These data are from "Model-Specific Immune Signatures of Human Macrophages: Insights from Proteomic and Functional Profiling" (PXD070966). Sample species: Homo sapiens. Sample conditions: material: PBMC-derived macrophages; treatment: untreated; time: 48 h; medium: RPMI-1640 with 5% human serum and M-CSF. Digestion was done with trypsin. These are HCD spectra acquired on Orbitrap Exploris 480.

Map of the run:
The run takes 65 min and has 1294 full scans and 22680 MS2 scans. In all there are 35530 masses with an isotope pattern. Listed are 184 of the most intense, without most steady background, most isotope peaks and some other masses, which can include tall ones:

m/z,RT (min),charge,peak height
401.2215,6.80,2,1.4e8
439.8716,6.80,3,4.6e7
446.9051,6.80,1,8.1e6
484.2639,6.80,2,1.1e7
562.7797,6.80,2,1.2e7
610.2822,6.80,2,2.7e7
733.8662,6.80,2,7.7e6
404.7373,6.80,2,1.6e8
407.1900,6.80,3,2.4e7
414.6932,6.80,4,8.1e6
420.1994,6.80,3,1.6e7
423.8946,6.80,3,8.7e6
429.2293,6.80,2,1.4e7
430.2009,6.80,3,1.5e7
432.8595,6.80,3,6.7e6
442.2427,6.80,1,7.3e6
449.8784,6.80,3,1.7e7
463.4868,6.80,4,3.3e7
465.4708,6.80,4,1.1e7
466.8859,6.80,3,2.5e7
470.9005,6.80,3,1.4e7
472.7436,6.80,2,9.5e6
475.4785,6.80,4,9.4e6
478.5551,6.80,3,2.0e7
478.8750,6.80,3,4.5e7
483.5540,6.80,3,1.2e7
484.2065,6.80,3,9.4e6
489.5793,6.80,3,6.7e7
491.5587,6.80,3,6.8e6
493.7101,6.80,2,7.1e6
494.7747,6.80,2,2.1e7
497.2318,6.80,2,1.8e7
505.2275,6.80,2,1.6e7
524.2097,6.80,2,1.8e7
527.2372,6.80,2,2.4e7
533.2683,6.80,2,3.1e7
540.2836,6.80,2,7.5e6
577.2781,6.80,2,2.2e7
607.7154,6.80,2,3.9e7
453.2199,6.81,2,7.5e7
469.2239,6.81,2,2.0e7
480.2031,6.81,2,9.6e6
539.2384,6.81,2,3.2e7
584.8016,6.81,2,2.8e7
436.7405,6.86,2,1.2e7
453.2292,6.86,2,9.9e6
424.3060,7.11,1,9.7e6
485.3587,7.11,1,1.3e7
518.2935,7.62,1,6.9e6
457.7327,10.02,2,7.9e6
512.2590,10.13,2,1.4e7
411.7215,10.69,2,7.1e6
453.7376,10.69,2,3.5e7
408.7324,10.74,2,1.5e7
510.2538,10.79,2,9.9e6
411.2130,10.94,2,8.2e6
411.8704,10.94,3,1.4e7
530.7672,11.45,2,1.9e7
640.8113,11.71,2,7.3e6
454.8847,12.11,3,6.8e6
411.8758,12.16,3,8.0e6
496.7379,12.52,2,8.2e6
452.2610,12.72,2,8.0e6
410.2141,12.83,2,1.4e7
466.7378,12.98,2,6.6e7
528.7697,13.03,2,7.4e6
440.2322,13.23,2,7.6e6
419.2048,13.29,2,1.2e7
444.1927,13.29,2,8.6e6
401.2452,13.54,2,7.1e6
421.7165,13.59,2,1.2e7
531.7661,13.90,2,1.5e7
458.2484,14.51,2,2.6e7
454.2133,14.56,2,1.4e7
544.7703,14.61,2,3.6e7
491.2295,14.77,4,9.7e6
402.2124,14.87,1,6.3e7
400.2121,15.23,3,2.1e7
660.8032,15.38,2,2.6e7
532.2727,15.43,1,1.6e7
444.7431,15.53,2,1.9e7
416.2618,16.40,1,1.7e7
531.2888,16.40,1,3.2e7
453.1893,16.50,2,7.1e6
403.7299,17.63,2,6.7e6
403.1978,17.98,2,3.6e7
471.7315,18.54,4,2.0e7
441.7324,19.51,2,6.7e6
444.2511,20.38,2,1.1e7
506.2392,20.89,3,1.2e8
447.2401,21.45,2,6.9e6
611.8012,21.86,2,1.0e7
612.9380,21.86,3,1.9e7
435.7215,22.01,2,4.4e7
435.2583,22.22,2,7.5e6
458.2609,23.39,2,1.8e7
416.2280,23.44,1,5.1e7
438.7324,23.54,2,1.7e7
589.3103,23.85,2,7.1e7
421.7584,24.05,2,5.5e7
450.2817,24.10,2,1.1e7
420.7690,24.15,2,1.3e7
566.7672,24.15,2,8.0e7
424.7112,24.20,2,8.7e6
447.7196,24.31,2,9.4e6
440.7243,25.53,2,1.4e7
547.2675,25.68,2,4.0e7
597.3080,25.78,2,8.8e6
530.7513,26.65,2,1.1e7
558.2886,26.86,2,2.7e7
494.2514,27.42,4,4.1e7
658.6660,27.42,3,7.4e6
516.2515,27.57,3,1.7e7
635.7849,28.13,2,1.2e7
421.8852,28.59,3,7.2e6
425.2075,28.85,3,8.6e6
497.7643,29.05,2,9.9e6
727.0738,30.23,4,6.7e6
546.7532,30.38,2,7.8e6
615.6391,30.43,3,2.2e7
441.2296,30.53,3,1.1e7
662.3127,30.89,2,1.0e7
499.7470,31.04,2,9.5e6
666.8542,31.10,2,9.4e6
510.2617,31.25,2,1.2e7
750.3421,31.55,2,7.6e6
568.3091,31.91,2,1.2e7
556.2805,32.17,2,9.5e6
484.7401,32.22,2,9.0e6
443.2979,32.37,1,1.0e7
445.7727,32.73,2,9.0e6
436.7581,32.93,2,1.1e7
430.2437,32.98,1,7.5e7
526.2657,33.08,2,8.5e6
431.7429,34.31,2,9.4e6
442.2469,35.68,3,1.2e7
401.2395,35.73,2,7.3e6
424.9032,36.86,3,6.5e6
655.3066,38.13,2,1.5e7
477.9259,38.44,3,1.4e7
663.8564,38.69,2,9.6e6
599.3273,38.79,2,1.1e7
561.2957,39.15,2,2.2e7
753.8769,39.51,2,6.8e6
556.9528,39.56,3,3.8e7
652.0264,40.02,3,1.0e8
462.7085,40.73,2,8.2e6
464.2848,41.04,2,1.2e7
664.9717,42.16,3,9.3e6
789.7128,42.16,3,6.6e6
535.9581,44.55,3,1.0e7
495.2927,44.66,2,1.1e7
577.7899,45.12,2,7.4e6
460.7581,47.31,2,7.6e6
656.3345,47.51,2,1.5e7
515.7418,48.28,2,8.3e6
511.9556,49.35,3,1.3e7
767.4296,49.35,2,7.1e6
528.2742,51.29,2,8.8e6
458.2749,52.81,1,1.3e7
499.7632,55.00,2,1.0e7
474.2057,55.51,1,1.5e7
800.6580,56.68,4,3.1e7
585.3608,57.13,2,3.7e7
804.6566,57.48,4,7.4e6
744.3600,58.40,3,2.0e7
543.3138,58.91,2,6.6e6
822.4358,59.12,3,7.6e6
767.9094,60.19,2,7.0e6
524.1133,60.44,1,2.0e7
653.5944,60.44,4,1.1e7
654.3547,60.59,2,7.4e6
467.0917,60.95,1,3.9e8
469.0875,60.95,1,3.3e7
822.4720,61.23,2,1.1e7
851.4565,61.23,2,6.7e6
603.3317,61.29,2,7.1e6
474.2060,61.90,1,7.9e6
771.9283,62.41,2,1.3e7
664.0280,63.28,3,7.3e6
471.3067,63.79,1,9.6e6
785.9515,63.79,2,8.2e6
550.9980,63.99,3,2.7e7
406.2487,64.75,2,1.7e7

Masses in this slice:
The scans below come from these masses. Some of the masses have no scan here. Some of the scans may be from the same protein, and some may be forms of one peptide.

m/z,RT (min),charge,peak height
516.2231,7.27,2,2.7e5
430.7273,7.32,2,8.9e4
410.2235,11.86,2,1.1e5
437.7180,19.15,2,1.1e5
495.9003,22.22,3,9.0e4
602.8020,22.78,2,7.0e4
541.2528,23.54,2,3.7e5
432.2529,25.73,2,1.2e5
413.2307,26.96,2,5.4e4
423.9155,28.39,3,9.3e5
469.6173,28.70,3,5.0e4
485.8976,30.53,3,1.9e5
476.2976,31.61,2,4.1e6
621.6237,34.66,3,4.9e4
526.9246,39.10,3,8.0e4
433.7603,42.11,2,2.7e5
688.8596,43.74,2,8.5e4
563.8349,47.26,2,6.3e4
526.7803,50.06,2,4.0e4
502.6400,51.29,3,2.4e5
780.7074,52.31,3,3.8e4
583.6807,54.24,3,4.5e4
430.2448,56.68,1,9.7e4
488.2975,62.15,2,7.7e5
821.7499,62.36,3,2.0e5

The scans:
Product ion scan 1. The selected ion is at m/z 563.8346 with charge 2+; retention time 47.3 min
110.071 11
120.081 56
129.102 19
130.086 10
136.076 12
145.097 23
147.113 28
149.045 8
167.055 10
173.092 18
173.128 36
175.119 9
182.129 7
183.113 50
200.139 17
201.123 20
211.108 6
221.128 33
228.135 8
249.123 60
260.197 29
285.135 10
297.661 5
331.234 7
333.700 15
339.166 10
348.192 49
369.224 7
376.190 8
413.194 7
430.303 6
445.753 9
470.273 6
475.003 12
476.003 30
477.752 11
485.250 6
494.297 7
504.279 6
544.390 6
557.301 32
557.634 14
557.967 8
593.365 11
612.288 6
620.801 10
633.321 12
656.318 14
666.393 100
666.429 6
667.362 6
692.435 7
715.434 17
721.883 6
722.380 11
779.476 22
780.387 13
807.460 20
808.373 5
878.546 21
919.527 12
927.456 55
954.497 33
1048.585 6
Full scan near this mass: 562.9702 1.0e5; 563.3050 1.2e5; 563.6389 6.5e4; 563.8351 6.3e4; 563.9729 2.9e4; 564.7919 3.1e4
Interpretation: TFVLPVTPPR
P(correct): 0.99
Not ruled out: none found
Peak identities: y6 (666.39), b2 (249.12), immonium F (120.08), b3 (348.19), a2 (221.13), y7 (779.48), y8 (878.55), y6++ (333.70), y1 (175.12), y3 (369.22), y4 (470.27)
Likely interfering peptide: TVFFESLER/2 at m/z 564.29, with b2 (201.12), y4 (504.28), y5 (633.32), y6 (780.39), y7 (927.46)

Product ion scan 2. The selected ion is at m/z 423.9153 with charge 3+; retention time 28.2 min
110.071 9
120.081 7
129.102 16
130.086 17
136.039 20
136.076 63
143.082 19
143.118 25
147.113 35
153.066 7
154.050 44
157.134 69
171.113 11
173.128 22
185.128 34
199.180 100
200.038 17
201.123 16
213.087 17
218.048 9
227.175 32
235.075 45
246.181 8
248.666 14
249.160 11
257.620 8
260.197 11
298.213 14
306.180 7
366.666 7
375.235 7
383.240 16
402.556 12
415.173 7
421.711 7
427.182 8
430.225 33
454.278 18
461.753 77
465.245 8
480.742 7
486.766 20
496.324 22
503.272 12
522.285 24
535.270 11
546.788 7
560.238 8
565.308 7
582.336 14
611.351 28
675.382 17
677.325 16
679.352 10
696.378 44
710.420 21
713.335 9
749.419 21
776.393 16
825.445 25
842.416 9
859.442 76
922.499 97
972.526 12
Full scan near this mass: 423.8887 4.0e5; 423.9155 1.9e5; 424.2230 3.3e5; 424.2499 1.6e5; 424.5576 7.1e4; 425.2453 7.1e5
Interpretation: LLALYNQGHIK
P(correct): 0.99
Not ruled out: none found
Peak identities: a2 (199.18), y7 (859.44), immonium Y (136.08), y6 (696.38), y1 (147.11), y7++ (430.23), b2 (227.18), y9++ (522.29), y8++ (486.77), y4 (454.28), y1-NH3 (130.09), y1-H2O (129.10), b3 (298.21), y5 (582.34), y8 (972.53), y2 (260.20), y6-NH3 (679.35), y7-NH3 (842.42), immonium H (110.07), y5-NH3 (565.31), y7-NH3++ (421.71)

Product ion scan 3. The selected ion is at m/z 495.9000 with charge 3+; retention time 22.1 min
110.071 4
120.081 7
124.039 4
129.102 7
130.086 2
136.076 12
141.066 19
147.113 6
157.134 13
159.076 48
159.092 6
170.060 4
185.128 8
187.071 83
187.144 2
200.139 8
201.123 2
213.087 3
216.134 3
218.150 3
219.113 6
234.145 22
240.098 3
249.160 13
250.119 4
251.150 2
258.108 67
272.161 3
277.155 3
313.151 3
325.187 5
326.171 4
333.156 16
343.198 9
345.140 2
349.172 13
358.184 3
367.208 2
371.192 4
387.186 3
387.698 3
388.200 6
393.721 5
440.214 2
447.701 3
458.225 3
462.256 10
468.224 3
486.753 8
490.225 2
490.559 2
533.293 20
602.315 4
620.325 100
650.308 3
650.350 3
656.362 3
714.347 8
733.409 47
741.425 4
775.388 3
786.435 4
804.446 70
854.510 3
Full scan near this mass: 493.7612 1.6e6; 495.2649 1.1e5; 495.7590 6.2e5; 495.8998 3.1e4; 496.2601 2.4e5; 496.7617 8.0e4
Interpretation: EAGLSNAAFESDFK
P(correct): 0.90
Not ruled out: none found
Peak identities: b3 (258.11), a4 (343.20), b8 (714.35), immonium F (120.08), y1-H2O (129.10), y1 (147.11), b4 (371.19), y2-NH3 (277.16), b3-H2O (240.10), b5 (458.23), prec-NH3+++ 13C (490.56), y1-NH3 (130.09), prec-NH3+++ (490.23), b5-H2O (440.21)

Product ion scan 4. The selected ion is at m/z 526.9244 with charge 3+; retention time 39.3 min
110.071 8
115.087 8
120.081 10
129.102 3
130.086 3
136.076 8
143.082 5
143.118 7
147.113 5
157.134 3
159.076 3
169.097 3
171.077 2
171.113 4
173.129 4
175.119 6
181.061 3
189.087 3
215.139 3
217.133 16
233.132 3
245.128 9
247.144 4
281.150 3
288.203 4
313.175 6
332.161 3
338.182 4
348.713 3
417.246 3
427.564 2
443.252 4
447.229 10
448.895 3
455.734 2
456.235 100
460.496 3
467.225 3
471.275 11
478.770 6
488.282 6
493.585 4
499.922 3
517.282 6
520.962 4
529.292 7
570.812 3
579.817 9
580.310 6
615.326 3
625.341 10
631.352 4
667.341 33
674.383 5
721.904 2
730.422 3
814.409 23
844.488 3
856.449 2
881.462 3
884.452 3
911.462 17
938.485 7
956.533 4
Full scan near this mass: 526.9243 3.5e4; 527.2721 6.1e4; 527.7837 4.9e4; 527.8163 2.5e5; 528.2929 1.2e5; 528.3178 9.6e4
Interpretation: ESGM[+15.9949]TTAFIHALER
P(correct): 0.99
Not ruled out: none found
Peak identities: immonium F (120.08), y5 (625.34), y10++ (579.82), immonium H (110.07), y9++ (529.29), y8++ (478.77), y5++ (313.18), y4 (488.28), y1 (175.12), y7++ (443.25), y8 (956.53), y10-H2O++ (570.81), a2 (189.09), y3 (417.25)
Likely interfering peptide: AAPFSLEYR/2 at m/z 527.27, with b2 (143.08), y2 (338.18), y3 (467.23), y4 (580.31), y5 (667.34), y6 (814.41), y7 (911.46)

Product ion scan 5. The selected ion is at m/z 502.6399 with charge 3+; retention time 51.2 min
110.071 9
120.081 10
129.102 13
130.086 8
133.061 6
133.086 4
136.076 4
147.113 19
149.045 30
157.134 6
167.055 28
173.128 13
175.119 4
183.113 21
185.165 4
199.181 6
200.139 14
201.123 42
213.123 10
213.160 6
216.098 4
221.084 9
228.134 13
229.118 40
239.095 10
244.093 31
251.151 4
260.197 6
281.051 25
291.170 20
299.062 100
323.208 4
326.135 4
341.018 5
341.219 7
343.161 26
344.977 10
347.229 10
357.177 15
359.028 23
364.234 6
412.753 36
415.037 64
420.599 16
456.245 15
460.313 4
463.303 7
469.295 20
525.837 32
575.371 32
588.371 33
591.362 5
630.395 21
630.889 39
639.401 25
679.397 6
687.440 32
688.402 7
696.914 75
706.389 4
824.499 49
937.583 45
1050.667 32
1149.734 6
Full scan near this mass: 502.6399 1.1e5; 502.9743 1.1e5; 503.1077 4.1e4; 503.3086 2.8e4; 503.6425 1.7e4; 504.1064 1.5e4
Interpretation: LDQVIIHVGALSLK
P(correct): 0.99
Not ruled out: none found
Peak identities: y13++ (696.91), y8 (824.50), y9 (937.58), a2 (201.12), b2 (229.12), y12-NH3++ (630.89), y8++ (412.75), y6 (588.37), y7 (687.44), y10++ (525.84), y10 (1050.67), y11++ (575.37), int(DQ) (244.09), int(DQV) (343.16), y12++ (639.40), y12-H2O++ (630.40), y9++ (469.30), y1 (147.11), b3 (357.18), b4 (456.25), int(QV-CO) (200.14), y1-H2O (129.10), int(QV) (228.13), y3 (347.23), immonium H (110.07), y1-NH3 (130.09), int(QVI) (341.22), y13-NH3++ (688.40), int(VIIH) (463.30), int(IIH) (364.23), y2 (260.20), y11 (1149.73), int(VI) (213.16), int(IH) (251.15), y4 (460.31), int(DQ-CO) (216.10), int(VI-CO) (185.17)

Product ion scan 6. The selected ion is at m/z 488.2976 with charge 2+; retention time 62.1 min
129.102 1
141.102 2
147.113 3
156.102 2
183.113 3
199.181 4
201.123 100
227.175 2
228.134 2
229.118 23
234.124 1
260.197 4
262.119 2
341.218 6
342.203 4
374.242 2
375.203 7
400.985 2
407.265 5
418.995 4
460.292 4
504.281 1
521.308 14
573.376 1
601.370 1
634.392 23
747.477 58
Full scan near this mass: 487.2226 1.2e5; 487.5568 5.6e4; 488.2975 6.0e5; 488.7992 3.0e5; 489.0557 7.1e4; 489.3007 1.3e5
Interpretation: DILINFLK
P(correct): 0.99
Not ruled out: none found
Peak identities: a2 (201.12), y6 (747.48), y5 (634.39), b2 (229.12), y4 (521.31), int(INF) (375.20), int(LIN) (341.22), y3 (407.27), int(IL-CO) (199.18), b3 (342.20), y2 (260.20), y1 (147.11), int(NF) (262.12), int(IN) (228.13), int(IL) (227.18), y6++ (374.24), y4-NH3 (504.28), int(NF-CO) (234.12), y1-H2O (129.10)

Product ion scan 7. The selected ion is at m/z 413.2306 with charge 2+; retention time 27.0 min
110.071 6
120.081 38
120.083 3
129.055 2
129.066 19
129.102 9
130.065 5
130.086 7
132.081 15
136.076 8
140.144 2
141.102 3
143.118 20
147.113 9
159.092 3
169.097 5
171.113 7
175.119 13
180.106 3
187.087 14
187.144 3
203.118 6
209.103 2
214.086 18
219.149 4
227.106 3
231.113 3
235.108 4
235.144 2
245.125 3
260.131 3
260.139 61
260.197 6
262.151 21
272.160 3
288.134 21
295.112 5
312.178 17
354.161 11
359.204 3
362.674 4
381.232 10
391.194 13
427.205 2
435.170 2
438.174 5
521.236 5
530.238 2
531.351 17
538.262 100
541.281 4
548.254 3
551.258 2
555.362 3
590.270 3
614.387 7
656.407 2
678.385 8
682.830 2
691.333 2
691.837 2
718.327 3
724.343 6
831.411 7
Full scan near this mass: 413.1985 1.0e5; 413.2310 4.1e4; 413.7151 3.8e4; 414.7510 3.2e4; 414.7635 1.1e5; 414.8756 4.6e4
Interpretation: FM[+15.9949]ASILK
P(correct): 0.95
Not ruled out: none found
Peak identities: immonium F (120.08), y5 (531.35), prec-CH4SO++ (381.23), y1 (147.11), y1-H2O (129.10), y6 (678.39), y6-CH4SO (614.39), y1-NH3 (130.09), y2 (260.20), b2 (295.11), b2-CH4SO (231.11), b5-H2O (548.25), b4-H2O (435.17)

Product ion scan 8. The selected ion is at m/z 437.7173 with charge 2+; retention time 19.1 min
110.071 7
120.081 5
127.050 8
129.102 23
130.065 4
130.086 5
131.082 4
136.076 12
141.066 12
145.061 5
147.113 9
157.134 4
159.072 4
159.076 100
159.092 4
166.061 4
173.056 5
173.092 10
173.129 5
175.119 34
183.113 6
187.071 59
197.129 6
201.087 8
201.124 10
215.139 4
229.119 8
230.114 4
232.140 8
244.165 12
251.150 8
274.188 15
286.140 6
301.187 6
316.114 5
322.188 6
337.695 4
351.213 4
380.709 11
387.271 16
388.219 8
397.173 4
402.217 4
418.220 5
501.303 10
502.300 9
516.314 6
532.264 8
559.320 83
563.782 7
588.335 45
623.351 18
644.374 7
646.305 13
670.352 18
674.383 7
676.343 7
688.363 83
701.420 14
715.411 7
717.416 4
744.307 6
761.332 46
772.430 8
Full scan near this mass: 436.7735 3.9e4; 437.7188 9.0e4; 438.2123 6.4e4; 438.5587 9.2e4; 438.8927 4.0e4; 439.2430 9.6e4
Interpretation: DAEGDLVR
P(correct): 0.99
Not ruled out: none found
Peak identities: a2 (159.08), y5 (559.32), y6 (688.36), b2 (187.07), y1 (175.12), y6-H2O (670.35), y3 (387.27), y2 (274.19), int(DL-CO) (201.12), int(AE-CO) (173.09), y4 (502.30), int(DL) (229.12), int(AE) (201.09), int(GDL) (286.14), int(GD) (173.06), int(GD-CO) (145.06), b3 (316.11)

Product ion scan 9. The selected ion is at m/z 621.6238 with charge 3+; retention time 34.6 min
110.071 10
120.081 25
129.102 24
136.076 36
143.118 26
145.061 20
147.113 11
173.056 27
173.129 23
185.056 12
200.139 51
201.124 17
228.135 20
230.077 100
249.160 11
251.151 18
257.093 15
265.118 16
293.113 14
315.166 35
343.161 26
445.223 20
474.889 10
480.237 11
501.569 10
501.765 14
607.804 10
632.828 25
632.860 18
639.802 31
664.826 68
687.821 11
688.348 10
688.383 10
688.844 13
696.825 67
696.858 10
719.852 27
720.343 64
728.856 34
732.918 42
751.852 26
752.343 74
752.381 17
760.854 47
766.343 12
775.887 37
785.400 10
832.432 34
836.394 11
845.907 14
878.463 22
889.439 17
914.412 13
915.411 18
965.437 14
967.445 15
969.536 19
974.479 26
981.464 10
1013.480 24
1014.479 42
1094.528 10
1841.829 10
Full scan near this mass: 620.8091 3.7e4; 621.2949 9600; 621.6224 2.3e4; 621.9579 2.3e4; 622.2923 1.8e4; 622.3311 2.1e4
Interpretation: DGGLQNM[+15.9949]ELHGMIM[+31.9898]LR
P(correct): 0.50
Not ruled out: DGGLQNM[+15.9949]ELHGM[+31.9898]IMLR - 0.35
Too few site-determining ions to place the modification firmly.
Peak identities (first sequence): b3 (230.08), y12-NH3++ (752.34), y11-CH4SO++ (664.83), y11++ (696.83), y12++ (760.85), a4 (315.17), y12-CH4SO++ (728.86), y10++ (639.80), b2 (173.06), b4 (343.16), y12-H2O++ (751.85), y7++ (445.22), a2 (145.06), int(GGL) (228.14), y6 (752.38), y7 (889.44), y14++ (845.91), y8++ (501.77), y11-H2O++ (687.82), y10-CH4SO++ (607.80), immonium H (110.07)

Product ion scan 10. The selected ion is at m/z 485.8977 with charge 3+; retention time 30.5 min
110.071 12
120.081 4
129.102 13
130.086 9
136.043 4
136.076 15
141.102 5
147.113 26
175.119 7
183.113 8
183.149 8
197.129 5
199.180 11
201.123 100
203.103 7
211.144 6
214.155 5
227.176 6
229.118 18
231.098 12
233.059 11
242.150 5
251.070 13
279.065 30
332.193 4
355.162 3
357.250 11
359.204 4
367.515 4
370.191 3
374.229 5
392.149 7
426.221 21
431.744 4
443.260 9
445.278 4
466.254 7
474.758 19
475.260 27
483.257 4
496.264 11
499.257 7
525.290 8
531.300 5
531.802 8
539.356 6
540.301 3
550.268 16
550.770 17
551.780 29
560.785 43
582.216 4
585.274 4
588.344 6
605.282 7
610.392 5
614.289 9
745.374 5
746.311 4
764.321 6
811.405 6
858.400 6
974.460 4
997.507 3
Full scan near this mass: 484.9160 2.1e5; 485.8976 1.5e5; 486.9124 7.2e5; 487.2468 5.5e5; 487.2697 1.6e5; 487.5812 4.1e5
Interpretation: DLEEDH[+15.9949]AC[+57.0215]IPIK
P(correct): 0.25
Not ruled out: none found
Peak identities: a2 (201.12), y1 (147.11), b2 (229.12), y1-H2O (129.10), immonium H (110.07), y3 (357.25), y1-NH3 (130.09), y10++ (614.29), y10-H2O++ (605.28)

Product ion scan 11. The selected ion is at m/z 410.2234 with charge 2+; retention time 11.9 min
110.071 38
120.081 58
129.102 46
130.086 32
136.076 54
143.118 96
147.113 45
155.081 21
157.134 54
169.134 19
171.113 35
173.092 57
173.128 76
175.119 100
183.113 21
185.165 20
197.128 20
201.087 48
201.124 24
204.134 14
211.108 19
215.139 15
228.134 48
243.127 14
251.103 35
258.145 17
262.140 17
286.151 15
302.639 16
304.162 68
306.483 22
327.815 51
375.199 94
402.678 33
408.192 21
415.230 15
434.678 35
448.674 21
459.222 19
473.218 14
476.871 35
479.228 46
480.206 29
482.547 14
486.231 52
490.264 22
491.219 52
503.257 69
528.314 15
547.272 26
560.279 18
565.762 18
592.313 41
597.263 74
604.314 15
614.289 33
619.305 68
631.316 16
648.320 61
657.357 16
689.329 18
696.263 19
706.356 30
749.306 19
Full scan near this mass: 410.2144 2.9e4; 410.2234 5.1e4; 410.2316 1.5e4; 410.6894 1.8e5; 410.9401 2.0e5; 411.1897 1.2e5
Interpretation: LNIANM[+15.9949]K
P(correct): 0.90
Not ruled out: none found
Peak identities: b2 (228.13), y4 (479.23), y1-H2O (129.10), y1 (147.11), y5 (592.31), y1-NH3 (130.09), y6 (706.36), y3 (408.19), b2-NH3 (211.11), y6-NH3 (689.33), y4-CH4SO (415.23), y5-CH4SO (528.31)

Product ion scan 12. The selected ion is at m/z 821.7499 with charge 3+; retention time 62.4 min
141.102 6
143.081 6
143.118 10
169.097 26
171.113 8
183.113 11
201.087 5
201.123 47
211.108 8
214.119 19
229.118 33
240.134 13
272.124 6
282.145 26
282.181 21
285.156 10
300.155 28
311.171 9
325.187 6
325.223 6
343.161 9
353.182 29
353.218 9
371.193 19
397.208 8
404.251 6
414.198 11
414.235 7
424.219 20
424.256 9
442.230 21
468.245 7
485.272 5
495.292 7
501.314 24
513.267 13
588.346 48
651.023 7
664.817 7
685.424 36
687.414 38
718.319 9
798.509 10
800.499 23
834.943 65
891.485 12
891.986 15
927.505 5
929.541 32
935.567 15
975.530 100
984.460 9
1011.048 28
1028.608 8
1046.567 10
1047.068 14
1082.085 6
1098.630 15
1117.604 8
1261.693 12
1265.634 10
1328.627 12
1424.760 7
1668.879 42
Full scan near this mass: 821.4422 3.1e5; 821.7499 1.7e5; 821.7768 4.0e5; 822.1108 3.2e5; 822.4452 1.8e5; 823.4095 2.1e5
Interpretation: AVC[+57.0215]GFH[+15.9949]LGYLDGEVELVSGVVAR
P(correct): 0.35
Not ruled out: none found
Peak identities: y6 (588.35), y7 (687.41), y9 (929.54), y5 (501.31), y8 (800.50), a2 (143.12), b13++ (718.32), b2 (171.11), y10 (1028.61)

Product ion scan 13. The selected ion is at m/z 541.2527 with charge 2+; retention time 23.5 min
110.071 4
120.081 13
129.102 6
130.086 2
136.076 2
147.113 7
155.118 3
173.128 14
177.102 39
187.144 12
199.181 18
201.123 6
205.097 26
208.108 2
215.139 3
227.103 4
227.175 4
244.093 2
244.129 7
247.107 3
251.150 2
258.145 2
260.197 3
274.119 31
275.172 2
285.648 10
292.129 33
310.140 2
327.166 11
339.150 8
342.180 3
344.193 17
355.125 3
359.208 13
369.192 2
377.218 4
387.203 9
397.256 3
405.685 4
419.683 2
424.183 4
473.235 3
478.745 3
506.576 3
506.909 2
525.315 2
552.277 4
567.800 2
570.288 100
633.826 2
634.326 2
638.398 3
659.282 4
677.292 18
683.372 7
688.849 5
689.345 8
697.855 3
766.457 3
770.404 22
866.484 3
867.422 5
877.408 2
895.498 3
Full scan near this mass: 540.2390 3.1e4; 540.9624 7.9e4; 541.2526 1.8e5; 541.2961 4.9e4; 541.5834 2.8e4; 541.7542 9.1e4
Interpretation: GFSIP[+15.9949]EC[+57.0215]QK
P(correct): 0.75
Not ruled out: none found
Peak identities: a2 (177.10), b3 (292.13), b3-H2O (274.12), b2 (205.10), y5 (677.29), immonium F (120.08), b4-H2O (387.20), y5++ (339.15), y1 (147.11), y1-H2O (129.10), y5-H2O (659.28), y2 (275.17), y1-NH3 (130.09), y7 (877.41), y2-NH3 (258.15)

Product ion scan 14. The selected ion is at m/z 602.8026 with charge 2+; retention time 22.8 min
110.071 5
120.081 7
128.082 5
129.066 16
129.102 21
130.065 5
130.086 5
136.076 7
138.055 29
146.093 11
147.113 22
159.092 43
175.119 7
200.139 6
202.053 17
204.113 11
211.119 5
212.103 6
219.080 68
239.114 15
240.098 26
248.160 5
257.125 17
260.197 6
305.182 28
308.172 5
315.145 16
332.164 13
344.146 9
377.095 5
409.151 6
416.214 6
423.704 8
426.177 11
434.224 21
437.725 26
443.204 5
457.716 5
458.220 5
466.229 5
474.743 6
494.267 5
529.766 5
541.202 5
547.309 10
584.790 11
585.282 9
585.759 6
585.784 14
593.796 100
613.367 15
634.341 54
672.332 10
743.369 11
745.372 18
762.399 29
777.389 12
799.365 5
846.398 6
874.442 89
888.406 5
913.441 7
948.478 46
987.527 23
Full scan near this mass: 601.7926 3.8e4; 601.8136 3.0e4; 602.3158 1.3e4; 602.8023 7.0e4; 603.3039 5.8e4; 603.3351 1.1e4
Interpretation: QQWQSIEGTK
P(correct): 0.99
Not ruled out: none found
Peak identities: prec-H2O++ (593.80), y6 (634.34), y8 (948.48), immonium W (159.09), y7 (762.40), y3 (305.18), b2-NH3 (240.10), y1 (147.11), y1-H2O (129.10), y4 (434.22), y7-NH3 (745.37), b2 (257.13), int(QW) (315.15), b2-H2O (239.11), b3-NH3 (426.18), y5 (547.31), y8++ (474.74), y4-H2O (416.21), b3 (443.20), y1-NH3 (130.09), y9-H2O++ (529.77), y2 (248.16), y8-NH3++ (466.23)

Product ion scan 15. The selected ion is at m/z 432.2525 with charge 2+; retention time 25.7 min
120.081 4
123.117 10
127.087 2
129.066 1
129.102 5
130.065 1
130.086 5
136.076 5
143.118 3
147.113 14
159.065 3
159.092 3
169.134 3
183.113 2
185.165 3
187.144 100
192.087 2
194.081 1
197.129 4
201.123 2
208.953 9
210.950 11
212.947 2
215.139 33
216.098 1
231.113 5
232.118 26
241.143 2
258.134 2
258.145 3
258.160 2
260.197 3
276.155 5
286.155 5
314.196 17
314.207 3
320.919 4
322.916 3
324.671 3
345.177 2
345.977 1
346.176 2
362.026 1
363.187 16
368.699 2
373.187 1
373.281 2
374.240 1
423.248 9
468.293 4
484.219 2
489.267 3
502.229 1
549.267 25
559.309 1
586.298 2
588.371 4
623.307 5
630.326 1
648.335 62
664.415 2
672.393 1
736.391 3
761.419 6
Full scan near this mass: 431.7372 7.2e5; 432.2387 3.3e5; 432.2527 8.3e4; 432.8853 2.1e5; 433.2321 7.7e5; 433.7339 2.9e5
Interpretation: QFSQILK
P(correct): 0.90
Not ruled out: none found
Peak identities: y1 (147.11), prec-H2O++ (423.25), y1-H2O (129.10), y1-NH3 (130.09), y5 (588.37), immonium F (120.08), y2 (260.20), b5-H2O (586.30), y3 (373.28)

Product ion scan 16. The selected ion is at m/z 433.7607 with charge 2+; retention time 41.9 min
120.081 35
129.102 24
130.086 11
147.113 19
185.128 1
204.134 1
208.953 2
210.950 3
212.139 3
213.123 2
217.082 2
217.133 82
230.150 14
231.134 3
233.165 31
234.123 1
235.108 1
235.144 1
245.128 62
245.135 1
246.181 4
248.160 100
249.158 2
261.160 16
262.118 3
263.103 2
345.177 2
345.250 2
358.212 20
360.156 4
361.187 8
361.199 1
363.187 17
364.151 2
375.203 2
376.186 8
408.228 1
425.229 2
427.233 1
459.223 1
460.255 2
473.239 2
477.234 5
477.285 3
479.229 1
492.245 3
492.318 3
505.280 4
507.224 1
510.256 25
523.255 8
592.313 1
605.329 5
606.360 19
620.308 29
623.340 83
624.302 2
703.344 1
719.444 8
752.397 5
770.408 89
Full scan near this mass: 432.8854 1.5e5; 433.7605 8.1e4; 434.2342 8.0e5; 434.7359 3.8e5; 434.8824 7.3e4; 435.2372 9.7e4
Interpretation: FINFVVK
P(correct): 0.99
Not ruled out: none found
Peak identities: immonium F (120.08), a2 (233.17), y1-H2O (129.10), y1 (147.11), y5 (606.36), b2 (261.16), y1-NH3 (130.09), y6 (719.44), y2 (246.18), y4 (492.32), b3 (375.20), y3 (345.25)

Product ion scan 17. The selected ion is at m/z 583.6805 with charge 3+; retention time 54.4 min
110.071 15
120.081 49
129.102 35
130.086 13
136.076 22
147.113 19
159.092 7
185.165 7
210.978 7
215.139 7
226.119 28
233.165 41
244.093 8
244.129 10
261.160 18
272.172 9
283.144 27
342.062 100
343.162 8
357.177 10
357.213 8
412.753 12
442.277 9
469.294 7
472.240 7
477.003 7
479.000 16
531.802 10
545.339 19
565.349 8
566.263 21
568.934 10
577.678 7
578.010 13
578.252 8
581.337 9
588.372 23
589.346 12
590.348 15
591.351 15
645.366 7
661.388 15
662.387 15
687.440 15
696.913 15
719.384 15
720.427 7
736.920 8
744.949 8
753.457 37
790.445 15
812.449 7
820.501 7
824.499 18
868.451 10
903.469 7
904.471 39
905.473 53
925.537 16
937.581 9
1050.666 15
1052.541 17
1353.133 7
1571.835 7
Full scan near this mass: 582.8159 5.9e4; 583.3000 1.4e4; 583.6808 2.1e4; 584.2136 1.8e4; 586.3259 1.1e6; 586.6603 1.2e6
Relative to scan 5, the neutral mass is about 243.12 Da heavier. The peaks in common include scan 5's y6, y7, y8, y8++, y9, y9++, y10 and y13++. Moved by the same mass: scan 5's b2 to 472.24 (b4 here).
Interpretation: DKLDQVIIHVGALSLK
P(correct): 0.99
Not ruled out: none found
Peak identities: y14++ (753.46), y1-H2O (129.10), b2-H2O (226.12), y6 (588.37), y15+++ (545.34), y1 (147.11), y8 (824.50), b8 (925.54), y7 (687.44), y10 (1050.67), y13++ (696.91), immonium H (110.07), prec-NH3+++ (578.01), y1-NH3 (130.09), y8++ (412.75), b2 (244.13), int(LDQ) (357.18), b9++ (531.80), b10++ (581.34), y9 (937.58), b3 (357.21), y14-NH3++ (744.95), int(DQV) (343.16), b12++ (645.37), y9++ (469.29), prec-H2O+++ (577.68), b4 (472.24), b7 (812.45)

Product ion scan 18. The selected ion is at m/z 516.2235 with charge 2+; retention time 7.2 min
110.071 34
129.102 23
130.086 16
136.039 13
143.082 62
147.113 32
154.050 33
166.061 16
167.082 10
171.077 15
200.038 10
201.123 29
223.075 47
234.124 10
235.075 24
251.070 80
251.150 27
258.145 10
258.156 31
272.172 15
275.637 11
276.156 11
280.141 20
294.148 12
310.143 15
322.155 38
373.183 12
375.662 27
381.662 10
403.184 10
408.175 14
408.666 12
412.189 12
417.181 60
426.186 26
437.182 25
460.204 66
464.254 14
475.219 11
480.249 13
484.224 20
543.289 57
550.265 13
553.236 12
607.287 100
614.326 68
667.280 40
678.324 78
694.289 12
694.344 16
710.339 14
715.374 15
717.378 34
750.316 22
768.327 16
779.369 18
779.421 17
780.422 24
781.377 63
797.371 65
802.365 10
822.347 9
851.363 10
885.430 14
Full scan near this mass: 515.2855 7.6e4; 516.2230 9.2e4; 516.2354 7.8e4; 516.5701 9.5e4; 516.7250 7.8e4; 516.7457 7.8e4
Interpretation: SM[+31.9898]STEGLM[+15.9949]K
P(correct): 0.85
Not ruled out: none found
Peak identities: b2 (251.07), y7 (781.38), a2 (223.08), y7-CH4SO (717.38), y1 (147.11), y1-H2O (129.10), prec-CH4SO++ (484.22), y6 (694.34), y1-NH3 (130.09), y4 (464.25), y2 (294.15)

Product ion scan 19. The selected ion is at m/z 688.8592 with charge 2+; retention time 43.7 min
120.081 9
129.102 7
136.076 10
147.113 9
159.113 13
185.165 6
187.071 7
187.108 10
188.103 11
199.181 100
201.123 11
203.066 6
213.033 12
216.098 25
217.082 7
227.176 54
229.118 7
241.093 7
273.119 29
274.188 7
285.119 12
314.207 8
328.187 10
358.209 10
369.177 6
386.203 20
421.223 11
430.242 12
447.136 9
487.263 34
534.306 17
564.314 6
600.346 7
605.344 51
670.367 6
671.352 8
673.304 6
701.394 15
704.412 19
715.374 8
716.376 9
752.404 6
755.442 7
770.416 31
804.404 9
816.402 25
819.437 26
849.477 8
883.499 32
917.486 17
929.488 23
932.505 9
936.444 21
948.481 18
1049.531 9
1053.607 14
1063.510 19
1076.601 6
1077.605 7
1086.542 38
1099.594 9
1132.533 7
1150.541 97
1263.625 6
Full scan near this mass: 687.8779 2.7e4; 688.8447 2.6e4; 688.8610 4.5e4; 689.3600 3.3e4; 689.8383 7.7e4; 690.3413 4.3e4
Interpretation: LLSDEDVALM[+15.9949]VR
P(correct): 0.99
Not ruled out: none found
Peak identities: a2 (199.18), y10 (1150.54), b2 (227.18), y5 (605.34), y10-CH4SO (1086.54), y7 (819.44), y9 (1063.51), y6 (704.41), y8 (948.48), y4 (534.31), y3 (421.22), int(LS) (201.12), int(SDED) (447.14), b3 (314.21), y10-H2O (1132.53), y7-CH4SO (755.44), y2 (274.19), y11 (1263.63), int(SD) (203.07), b6 (673.30)

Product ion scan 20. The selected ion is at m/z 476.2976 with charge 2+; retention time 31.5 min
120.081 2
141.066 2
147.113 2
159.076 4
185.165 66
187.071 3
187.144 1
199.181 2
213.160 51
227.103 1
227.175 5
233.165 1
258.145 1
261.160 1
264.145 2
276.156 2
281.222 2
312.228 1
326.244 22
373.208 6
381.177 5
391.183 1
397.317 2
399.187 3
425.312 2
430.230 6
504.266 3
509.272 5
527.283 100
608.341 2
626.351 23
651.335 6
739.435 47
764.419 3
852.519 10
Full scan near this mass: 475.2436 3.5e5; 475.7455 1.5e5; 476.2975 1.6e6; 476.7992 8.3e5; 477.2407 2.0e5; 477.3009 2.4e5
Interpretation: VLLVPGPEK
P(correct): 0.99
Not ruled out: none found
Peak identities: y5 (527.28), a2 (185.17), b2 (213.16), y7 (739.44), y6 (626.35), b3 (326.24), y8 (852.52), y3 (373.21), y4 (430.23), y5-H2O (509.27), int(PGPE) (381.18), int(LL) (227.18), y5++ (264.15), int(LL-CO) (199.18), a4 (397.32), y2 (276.16), b4 (425.31), y6-H2O (608.34), y1 (147.11), int(PE) (227.10), y2-H2O (258.15)
Likely interfering peptide: GEIFLDEK/2 at m/z 475.75, with b2 (187.07), y3 (391.18), y4 (504.27), y5 (651.34), y6 (764.42)

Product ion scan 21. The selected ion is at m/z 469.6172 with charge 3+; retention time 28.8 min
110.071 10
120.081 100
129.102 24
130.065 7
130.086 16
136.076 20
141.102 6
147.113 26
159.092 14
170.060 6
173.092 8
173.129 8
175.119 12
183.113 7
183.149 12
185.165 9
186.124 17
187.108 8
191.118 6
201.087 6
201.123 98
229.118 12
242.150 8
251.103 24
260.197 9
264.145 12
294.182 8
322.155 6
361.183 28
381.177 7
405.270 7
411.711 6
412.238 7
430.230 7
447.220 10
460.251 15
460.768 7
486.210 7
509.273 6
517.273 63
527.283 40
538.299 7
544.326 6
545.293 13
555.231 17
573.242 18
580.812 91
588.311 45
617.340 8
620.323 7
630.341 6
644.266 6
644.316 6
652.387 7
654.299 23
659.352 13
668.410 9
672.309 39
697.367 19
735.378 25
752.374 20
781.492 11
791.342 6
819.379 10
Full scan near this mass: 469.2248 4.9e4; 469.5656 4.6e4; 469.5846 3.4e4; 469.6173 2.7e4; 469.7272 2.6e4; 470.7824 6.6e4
Interpretation: NVGK[+57.0215]VLLVPGPEK
P(correct): 0.35
Not ruled out: none found
Peak identities: y5 (527.28), y1 (147.11), y1-H2O (129.10), a2 (186.12), y1-NH3 (130.09), y5++ (264.15), b7 (781.49), b6 (668.41), y3++ (187.11), b5-NH3 (538.30), y4 (430.23), y5-H2O (509.27)

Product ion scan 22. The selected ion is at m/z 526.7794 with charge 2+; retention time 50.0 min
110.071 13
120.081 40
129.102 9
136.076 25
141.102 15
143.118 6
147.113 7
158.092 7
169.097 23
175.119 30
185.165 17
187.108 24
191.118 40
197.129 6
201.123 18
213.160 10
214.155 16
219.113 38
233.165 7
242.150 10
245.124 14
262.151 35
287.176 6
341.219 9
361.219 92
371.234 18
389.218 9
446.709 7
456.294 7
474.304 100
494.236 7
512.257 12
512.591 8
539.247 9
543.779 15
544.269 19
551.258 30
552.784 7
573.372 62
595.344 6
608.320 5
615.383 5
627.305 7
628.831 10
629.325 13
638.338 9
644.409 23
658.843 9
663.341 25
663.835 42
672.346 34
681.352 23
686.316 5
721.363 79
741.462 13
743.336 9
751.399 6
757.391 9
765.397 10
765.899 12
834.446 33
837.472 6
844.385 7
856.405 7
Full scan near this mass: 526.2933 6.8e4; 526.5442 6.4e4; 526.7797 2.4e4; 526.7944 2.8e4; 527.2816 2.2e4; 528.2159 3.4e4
Interpretation: AFIGIGFGDR
P(correct): 0.99
Not ruled out: none found
Peak identities: y7 (721.36), a2 (191.12), immonium F (120.08), b2 (219.11), y8 (834.45), y5 (551.26), y1 (175.12), b4 (389.22), y4 (494.24), y1-NH3 (158.09)
Likely interfering peptide: QLVFHIGHGDLGSPAVLVSR/4 at m/z 526.29, with b2 (242.15), y2 (262.15), b3 (341.22), y3 (361.22), y4 (474.30), y5 (573.37), y6 (644.41), y7 (741.46)

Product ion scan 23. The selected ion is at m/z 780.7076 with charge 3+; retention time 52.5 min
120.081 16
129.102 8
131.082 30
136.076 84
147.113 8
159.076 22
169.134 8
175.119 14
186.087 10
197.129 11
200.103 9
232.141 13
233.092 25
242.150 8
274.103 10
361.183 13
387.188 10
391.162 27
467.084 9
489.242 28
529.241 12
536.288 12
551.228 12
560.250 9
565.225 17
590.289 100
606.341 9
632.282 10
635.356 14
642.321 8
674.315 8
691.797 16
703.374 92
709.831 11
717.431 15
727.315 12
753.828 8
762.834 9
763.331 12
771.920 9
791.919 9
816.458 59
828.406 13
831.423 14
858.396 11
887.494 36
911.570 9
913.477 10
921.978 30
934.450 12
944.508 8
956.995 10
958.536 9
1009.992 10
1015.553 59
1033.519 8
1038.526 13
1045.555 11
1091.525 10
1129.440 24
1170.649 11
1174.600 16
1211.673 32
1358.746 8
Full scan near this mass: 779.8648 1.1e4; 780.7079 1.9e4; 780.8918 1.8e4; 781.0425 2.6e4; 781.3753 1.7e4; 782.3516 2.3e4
Interpretation: SAYC[+57.0215]P[+15.9949]YSHFPVGAALLTQEGR
P(correct): 0.65
Not ruled out: none found
Peak identities: y5 (590.29), y6 (703.37), immonium Y (136.08), y7 (816.46), y10 (1015.55), y8 (887.49), y12 (1211.67), a2 (131.08), y4 (489.24), b9 (1129.44), b2 (159.08), b9++ (565.23), b12++ (691.80), immonium F (120.08), y1 (175.12), y3 (361.18), y2 (232.14), b13++ (727.32), b14++ 13C (763.33), int(PV) (197.13), y19++ (1091.53), y18++ (1009.99), b14++ (762.83), int(GAA) (200.10), y12++ (606.34), y9 (958.54), y15++ (791.92), int(PV-CO) (169.13), b14-H2O++ (753.83), y13 (1358.75)

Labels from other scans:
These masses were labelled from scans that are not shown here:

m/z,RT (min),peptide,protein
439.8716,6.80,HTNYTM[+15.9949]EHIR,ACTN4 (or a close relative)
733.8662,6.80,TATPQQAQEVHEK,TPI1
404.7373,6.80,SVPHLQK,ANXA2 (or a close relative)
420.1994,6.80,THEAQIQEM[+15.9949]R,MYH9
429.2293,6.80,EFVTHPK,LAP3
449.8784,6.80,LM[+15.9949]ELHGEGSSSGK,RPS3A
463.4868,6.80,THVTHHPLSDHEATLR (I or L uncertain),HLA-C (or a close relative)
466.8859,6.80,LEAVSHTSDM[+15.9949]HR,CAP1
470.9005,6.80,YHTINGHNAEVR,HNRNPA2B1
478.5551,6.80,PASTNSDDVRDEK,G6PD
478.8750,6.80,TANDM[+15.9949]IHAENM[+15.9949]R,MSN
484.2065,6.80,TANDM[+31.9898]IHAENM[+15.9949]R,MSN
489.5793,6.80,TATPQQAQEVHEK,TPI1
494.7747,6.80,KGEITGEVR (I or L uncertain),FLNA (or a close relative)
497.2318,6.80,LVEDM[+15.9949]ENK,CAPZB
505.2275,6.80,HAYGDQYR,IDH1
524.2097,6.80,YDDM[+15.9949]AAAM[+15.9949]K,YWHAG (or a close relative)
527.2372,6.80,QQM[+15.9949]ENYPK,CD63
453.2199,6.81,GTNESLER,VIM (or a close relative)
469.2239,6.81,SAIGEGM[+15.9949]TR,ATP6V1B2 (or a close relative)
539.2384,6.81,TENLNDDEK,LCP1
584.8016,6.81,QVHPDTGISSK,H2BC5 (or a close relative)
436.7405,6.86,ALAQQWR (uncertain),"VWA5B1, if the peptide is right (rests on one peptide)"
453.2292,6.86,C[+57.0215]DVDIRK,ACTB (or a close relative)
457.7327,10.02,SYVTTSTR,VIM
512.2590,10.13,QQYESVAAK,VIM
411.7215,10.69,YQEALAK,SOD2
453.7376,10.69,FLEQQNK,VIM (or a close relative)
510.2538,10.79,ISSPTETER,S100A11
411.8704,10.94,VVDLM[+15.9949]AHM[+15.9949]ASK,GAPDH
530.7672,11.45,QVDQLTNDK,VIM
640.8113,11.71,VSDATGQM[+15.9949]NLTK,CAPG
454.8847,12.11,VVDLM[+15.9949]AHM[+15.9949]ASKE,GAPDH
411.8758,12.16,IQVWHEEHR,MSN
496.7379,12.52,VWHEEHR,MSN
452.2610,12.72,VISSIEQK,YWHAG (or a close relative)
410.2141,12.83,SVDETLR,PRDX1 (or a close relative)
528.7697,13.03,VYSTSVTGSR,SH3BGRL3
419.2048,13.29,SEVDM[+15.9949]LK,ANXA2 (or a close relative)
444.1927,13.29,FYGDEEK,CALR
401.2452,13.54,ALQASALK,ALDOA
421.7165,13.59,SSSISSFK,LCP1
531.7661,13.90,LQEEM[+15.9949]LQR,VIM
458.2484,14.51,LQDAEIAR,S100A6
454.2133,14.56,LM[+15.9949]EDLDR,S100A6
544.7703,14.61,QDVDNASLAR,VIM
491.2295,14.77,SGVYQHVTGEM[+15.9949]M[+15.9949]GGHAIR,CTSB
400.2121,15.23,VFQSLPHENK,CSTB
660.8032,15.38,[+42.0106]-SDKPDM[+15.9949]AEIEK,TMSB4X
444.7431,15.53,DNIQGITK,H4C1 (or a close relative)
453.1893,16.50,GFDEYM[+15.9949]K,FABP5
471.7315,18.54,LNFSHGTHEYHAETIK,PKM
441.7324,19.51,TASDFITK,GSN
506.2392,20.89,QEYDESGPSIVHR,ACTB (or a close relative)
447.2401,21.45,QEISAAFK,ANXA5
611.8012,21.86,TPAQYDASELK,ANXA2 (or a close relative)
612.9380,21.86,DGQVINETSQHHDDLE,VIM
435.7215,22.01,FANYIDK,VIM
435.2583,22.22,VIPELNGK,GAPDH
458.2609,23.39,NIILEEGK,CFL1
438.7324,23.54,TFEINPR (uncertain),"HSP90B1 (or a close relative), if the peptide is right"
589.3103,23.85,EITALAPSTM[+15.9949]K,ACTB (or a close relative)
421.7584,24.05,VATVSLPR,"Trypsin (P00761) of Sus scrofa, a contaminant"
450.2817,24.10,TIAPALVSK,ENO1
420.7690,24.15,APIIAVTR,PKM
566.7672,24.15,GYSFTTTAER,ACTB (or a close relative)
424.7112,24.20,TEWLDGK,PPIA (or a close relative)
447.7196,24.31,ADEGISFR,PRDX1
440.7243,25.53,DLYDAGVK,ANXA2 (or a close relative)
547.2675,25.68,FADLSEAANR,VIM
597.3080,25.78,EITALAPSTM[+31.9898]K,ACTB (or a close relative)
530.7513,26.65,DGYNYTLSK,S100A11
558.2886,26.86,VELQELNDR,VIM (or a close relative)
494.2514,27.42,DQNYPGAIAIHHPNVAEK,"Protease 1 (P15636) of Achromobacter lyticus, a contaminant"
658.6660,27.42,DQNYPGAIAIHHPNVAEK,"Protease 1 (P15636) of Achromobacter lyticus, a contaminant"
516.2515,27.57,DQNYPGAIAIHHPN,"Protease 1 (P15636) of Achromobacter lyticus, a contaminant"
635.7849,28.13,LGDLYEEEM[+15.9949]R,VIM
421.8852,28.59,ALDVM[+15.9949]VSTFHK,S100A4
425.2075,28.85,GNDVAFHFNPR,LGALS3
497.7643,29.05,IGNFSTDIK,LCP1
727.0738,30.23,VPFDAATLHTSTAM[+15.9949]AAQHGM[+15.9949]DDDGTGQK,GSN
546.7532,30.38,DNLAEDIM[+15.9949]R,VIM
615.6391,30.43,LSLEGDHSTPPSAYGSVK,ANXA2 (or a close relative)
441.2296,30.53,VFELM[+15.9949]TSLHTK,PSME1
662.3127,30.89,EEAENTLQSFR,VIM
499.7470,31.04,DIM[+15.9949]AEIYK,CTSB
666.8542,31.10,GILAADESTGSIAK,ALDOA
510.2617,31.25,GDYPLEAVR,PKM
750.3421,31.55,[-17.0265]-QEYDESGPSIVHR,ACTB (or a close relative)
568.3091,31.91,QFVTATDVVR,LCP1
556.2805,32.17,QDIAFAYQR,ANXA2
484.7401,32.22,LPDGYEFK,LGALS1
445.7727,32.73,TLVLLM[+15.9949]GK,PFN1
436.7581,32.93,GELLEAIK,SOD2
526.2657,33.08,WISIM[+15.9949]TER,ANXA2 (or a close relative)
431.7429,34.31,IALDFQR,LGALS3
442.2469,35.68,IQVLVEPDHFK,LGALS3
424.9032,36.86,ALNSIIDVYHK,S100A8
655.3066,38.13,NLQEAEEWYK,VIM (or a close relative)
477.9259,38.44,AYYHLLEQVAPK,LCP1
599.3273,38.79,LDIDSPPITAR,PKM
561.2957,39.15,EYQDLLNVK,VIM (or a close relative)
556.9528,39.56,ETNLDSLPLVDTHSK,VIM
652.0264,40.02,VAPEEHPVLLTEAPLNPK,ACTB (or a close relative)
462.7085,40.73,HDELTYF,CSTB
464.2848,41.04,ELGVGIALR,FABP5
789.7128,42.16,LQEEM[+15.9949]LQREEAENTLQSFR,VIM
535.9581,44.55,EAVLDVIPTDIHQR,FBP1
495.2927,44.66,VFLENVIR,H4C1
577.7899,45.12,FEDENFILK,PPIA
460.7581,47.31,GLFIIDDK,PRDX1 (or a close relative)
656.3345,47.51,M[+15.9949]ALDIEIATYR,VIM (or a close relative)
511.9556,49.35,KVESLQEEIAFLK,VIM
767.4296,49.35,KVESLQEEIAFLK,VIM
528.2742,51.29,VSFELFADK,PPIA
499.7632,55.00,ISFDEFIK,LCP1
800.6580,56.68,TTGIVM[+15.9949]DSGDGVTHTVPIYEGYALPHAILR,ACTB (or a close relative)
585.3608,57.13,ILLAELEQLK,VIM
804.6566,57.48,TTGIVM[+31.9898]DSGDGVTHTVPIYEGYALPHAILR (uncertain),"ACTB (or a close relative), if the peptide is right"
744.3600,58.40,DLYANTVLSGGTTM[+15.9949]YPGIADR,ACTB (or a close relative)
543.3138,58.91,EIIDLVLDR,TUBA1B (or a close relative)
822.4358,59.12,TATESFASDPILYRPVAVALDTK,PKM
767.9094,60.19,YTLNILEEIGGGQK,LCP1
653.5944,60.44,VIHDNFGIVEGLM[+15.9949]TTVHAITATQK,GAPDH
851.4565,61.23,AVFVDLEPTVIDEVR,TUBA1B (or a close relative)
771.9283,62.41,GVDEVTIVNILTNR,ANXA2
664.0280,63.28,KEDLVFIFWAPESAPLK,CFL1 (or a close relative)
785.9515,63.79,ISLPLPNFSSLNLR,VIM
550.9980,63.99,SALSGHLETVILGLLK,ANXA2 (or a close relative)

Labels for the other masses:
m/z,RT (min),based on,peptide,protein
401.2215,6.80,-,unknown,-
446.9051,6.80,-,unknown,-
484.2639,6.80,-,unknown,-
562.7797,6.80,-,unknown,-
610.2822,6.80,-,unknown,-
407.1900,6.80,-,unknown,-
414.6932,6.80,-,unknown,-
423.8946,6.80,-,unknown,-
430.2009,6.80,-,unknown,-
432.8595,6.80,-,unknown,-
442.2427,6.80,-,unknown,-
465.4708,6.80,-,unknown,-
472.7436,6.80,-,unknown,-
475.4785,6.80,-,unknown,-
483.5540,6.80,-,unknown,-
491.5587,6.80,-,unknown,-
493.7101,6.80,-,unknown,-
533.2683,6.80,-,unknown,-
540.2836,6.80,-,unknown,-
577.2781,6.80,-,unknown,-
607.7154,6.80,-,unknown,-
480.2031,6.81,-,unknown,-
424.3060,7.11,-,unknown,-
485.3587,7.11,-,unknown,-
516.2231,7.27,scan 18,SM[+31.9898]STEGLM[+15.9949]K,CS
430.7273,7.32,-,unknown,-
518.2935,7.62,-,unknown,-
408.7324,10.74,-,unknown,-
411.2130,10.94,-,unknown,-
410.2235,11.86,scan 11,LNIANM[+15.9949]K,NECAP2
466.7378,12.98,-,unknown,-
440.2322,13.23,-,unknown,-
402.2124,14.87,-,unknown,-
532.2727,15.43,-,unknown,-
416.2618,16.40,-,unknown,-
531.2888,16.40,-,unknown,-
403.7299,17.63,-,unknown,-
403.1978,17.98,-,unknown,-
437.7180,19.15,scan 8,DAEGDLVR,NCF4
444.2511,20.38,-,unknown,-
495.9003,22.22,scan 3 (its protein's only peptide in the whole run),EAGLSNAAFESDFK,KIF18A (rests on one peptide)
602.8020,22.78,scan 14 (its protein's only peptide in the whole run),QQWQSIEGTK,PILRA (rests on one peptide)
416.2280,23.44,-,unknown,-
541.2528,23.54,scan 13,GFSIP[+15.9949]EC[+57.0215]QK (uncertain),"CS, if the peptide is right"
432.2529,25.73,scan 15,QFSQILK,GBE1
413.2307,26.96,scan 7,FM[+15.9949]ASILK,DENND4C (or a close relative)
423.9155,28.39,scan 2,LLALYNQGHIK,VAT1
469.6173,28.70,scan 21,NVGK[+57.0215]VLLVPGPEK (only a guess),"VAT1, if the peptide is right"
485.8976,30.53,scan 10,DLEEDH[+15.9949]AC[+57.0215]IPIK (only a guess),"EEF2, if the peptide is right"
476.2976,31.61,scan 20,VLLVPGPEK,VAT1
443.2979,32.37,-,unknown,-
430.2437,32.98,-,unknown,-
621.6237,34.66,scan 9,DGGLQNM[+15.9949]ELHGMIM[+31.9898]LR (site uncertain),ARCN1
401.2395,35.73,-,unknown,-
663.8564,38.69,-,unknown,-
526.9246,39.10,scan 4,ESGM[+15.9949]TTAFIHALER,DENND4C
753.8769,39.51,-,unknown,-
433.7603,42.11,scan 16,FINFVVK,NPL
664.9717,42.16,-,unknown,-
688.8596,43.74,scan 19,LLSDEDVALM[+15.9949]VR,NCF4
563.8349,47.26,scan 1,TFVLPVTPPR,ICAM3
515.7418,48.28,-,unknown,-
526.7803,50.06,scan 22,AFIGIGFGDR,NECAP2
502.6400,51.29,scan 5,LDQVIIHVGALSLK,NPL
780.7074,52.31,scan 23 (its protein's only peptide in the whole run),SAYC[+57.0215]P[+15.9949]YSHFPVGAALLTQEGR (uncertain),"CDA, if the peptide is right (rests on one peptide)"
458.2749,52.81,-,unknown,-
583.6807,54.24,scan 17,DKLDQVIIHVGALSLK,NPL
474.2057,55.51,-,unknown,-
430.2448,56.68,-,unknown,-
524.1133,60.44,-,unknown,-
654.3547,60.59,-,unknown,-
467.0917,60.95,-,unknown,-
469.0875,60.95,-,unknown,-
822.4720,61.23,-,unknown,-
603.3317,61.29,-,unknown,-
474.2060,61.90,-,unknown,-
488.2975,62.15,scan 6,DILINFLK,NPL
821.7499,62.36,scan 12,AVC[+57.0215]GFH[+15.9949]LGYLDGEVELVSGVVAR (only a guess),"VAT1, if the peptide is right"
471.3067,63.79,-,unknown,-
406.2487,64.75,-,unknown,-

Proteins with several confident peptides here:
- Scans 2 and 20: 2 peptides of Synaptic vesicle membrane protein VAT-1 homolog (VAT1, Q99536). These scans cover residues 345-355 and 383-391 of its 393 residues. Scans 12 and 21 may belong here too.
- Scans 4 and 7: 2 peptides of DENN domain-containing protein 4C (DENND4C, Q5VZ89). These scans cover residues 569-575 and 1262-1275 of its 1909 residues. 1 of the peptides could also come from a close relative.
- Scans 5, 6, 16 and 17: 4 peptides of N-acetylneuraminate lyase (NPL, Q9BXD5). These scans cover residues 76-91, 122-129 and 252-258 of its 320 residues.
- Scans 8 and 19: 2 peptides of Neutrophil cytosol factor 4 (NCF4, Q15080). These scans cover residues 289-308 of its 339 residues.
- Scans 11 and 22: 2 peptides of Adaptin ear-binding coat-associated protein 2 (NECAP2, Q9NVZ3). These scans cover residues 103-112 and 160-166 of its 263 residues.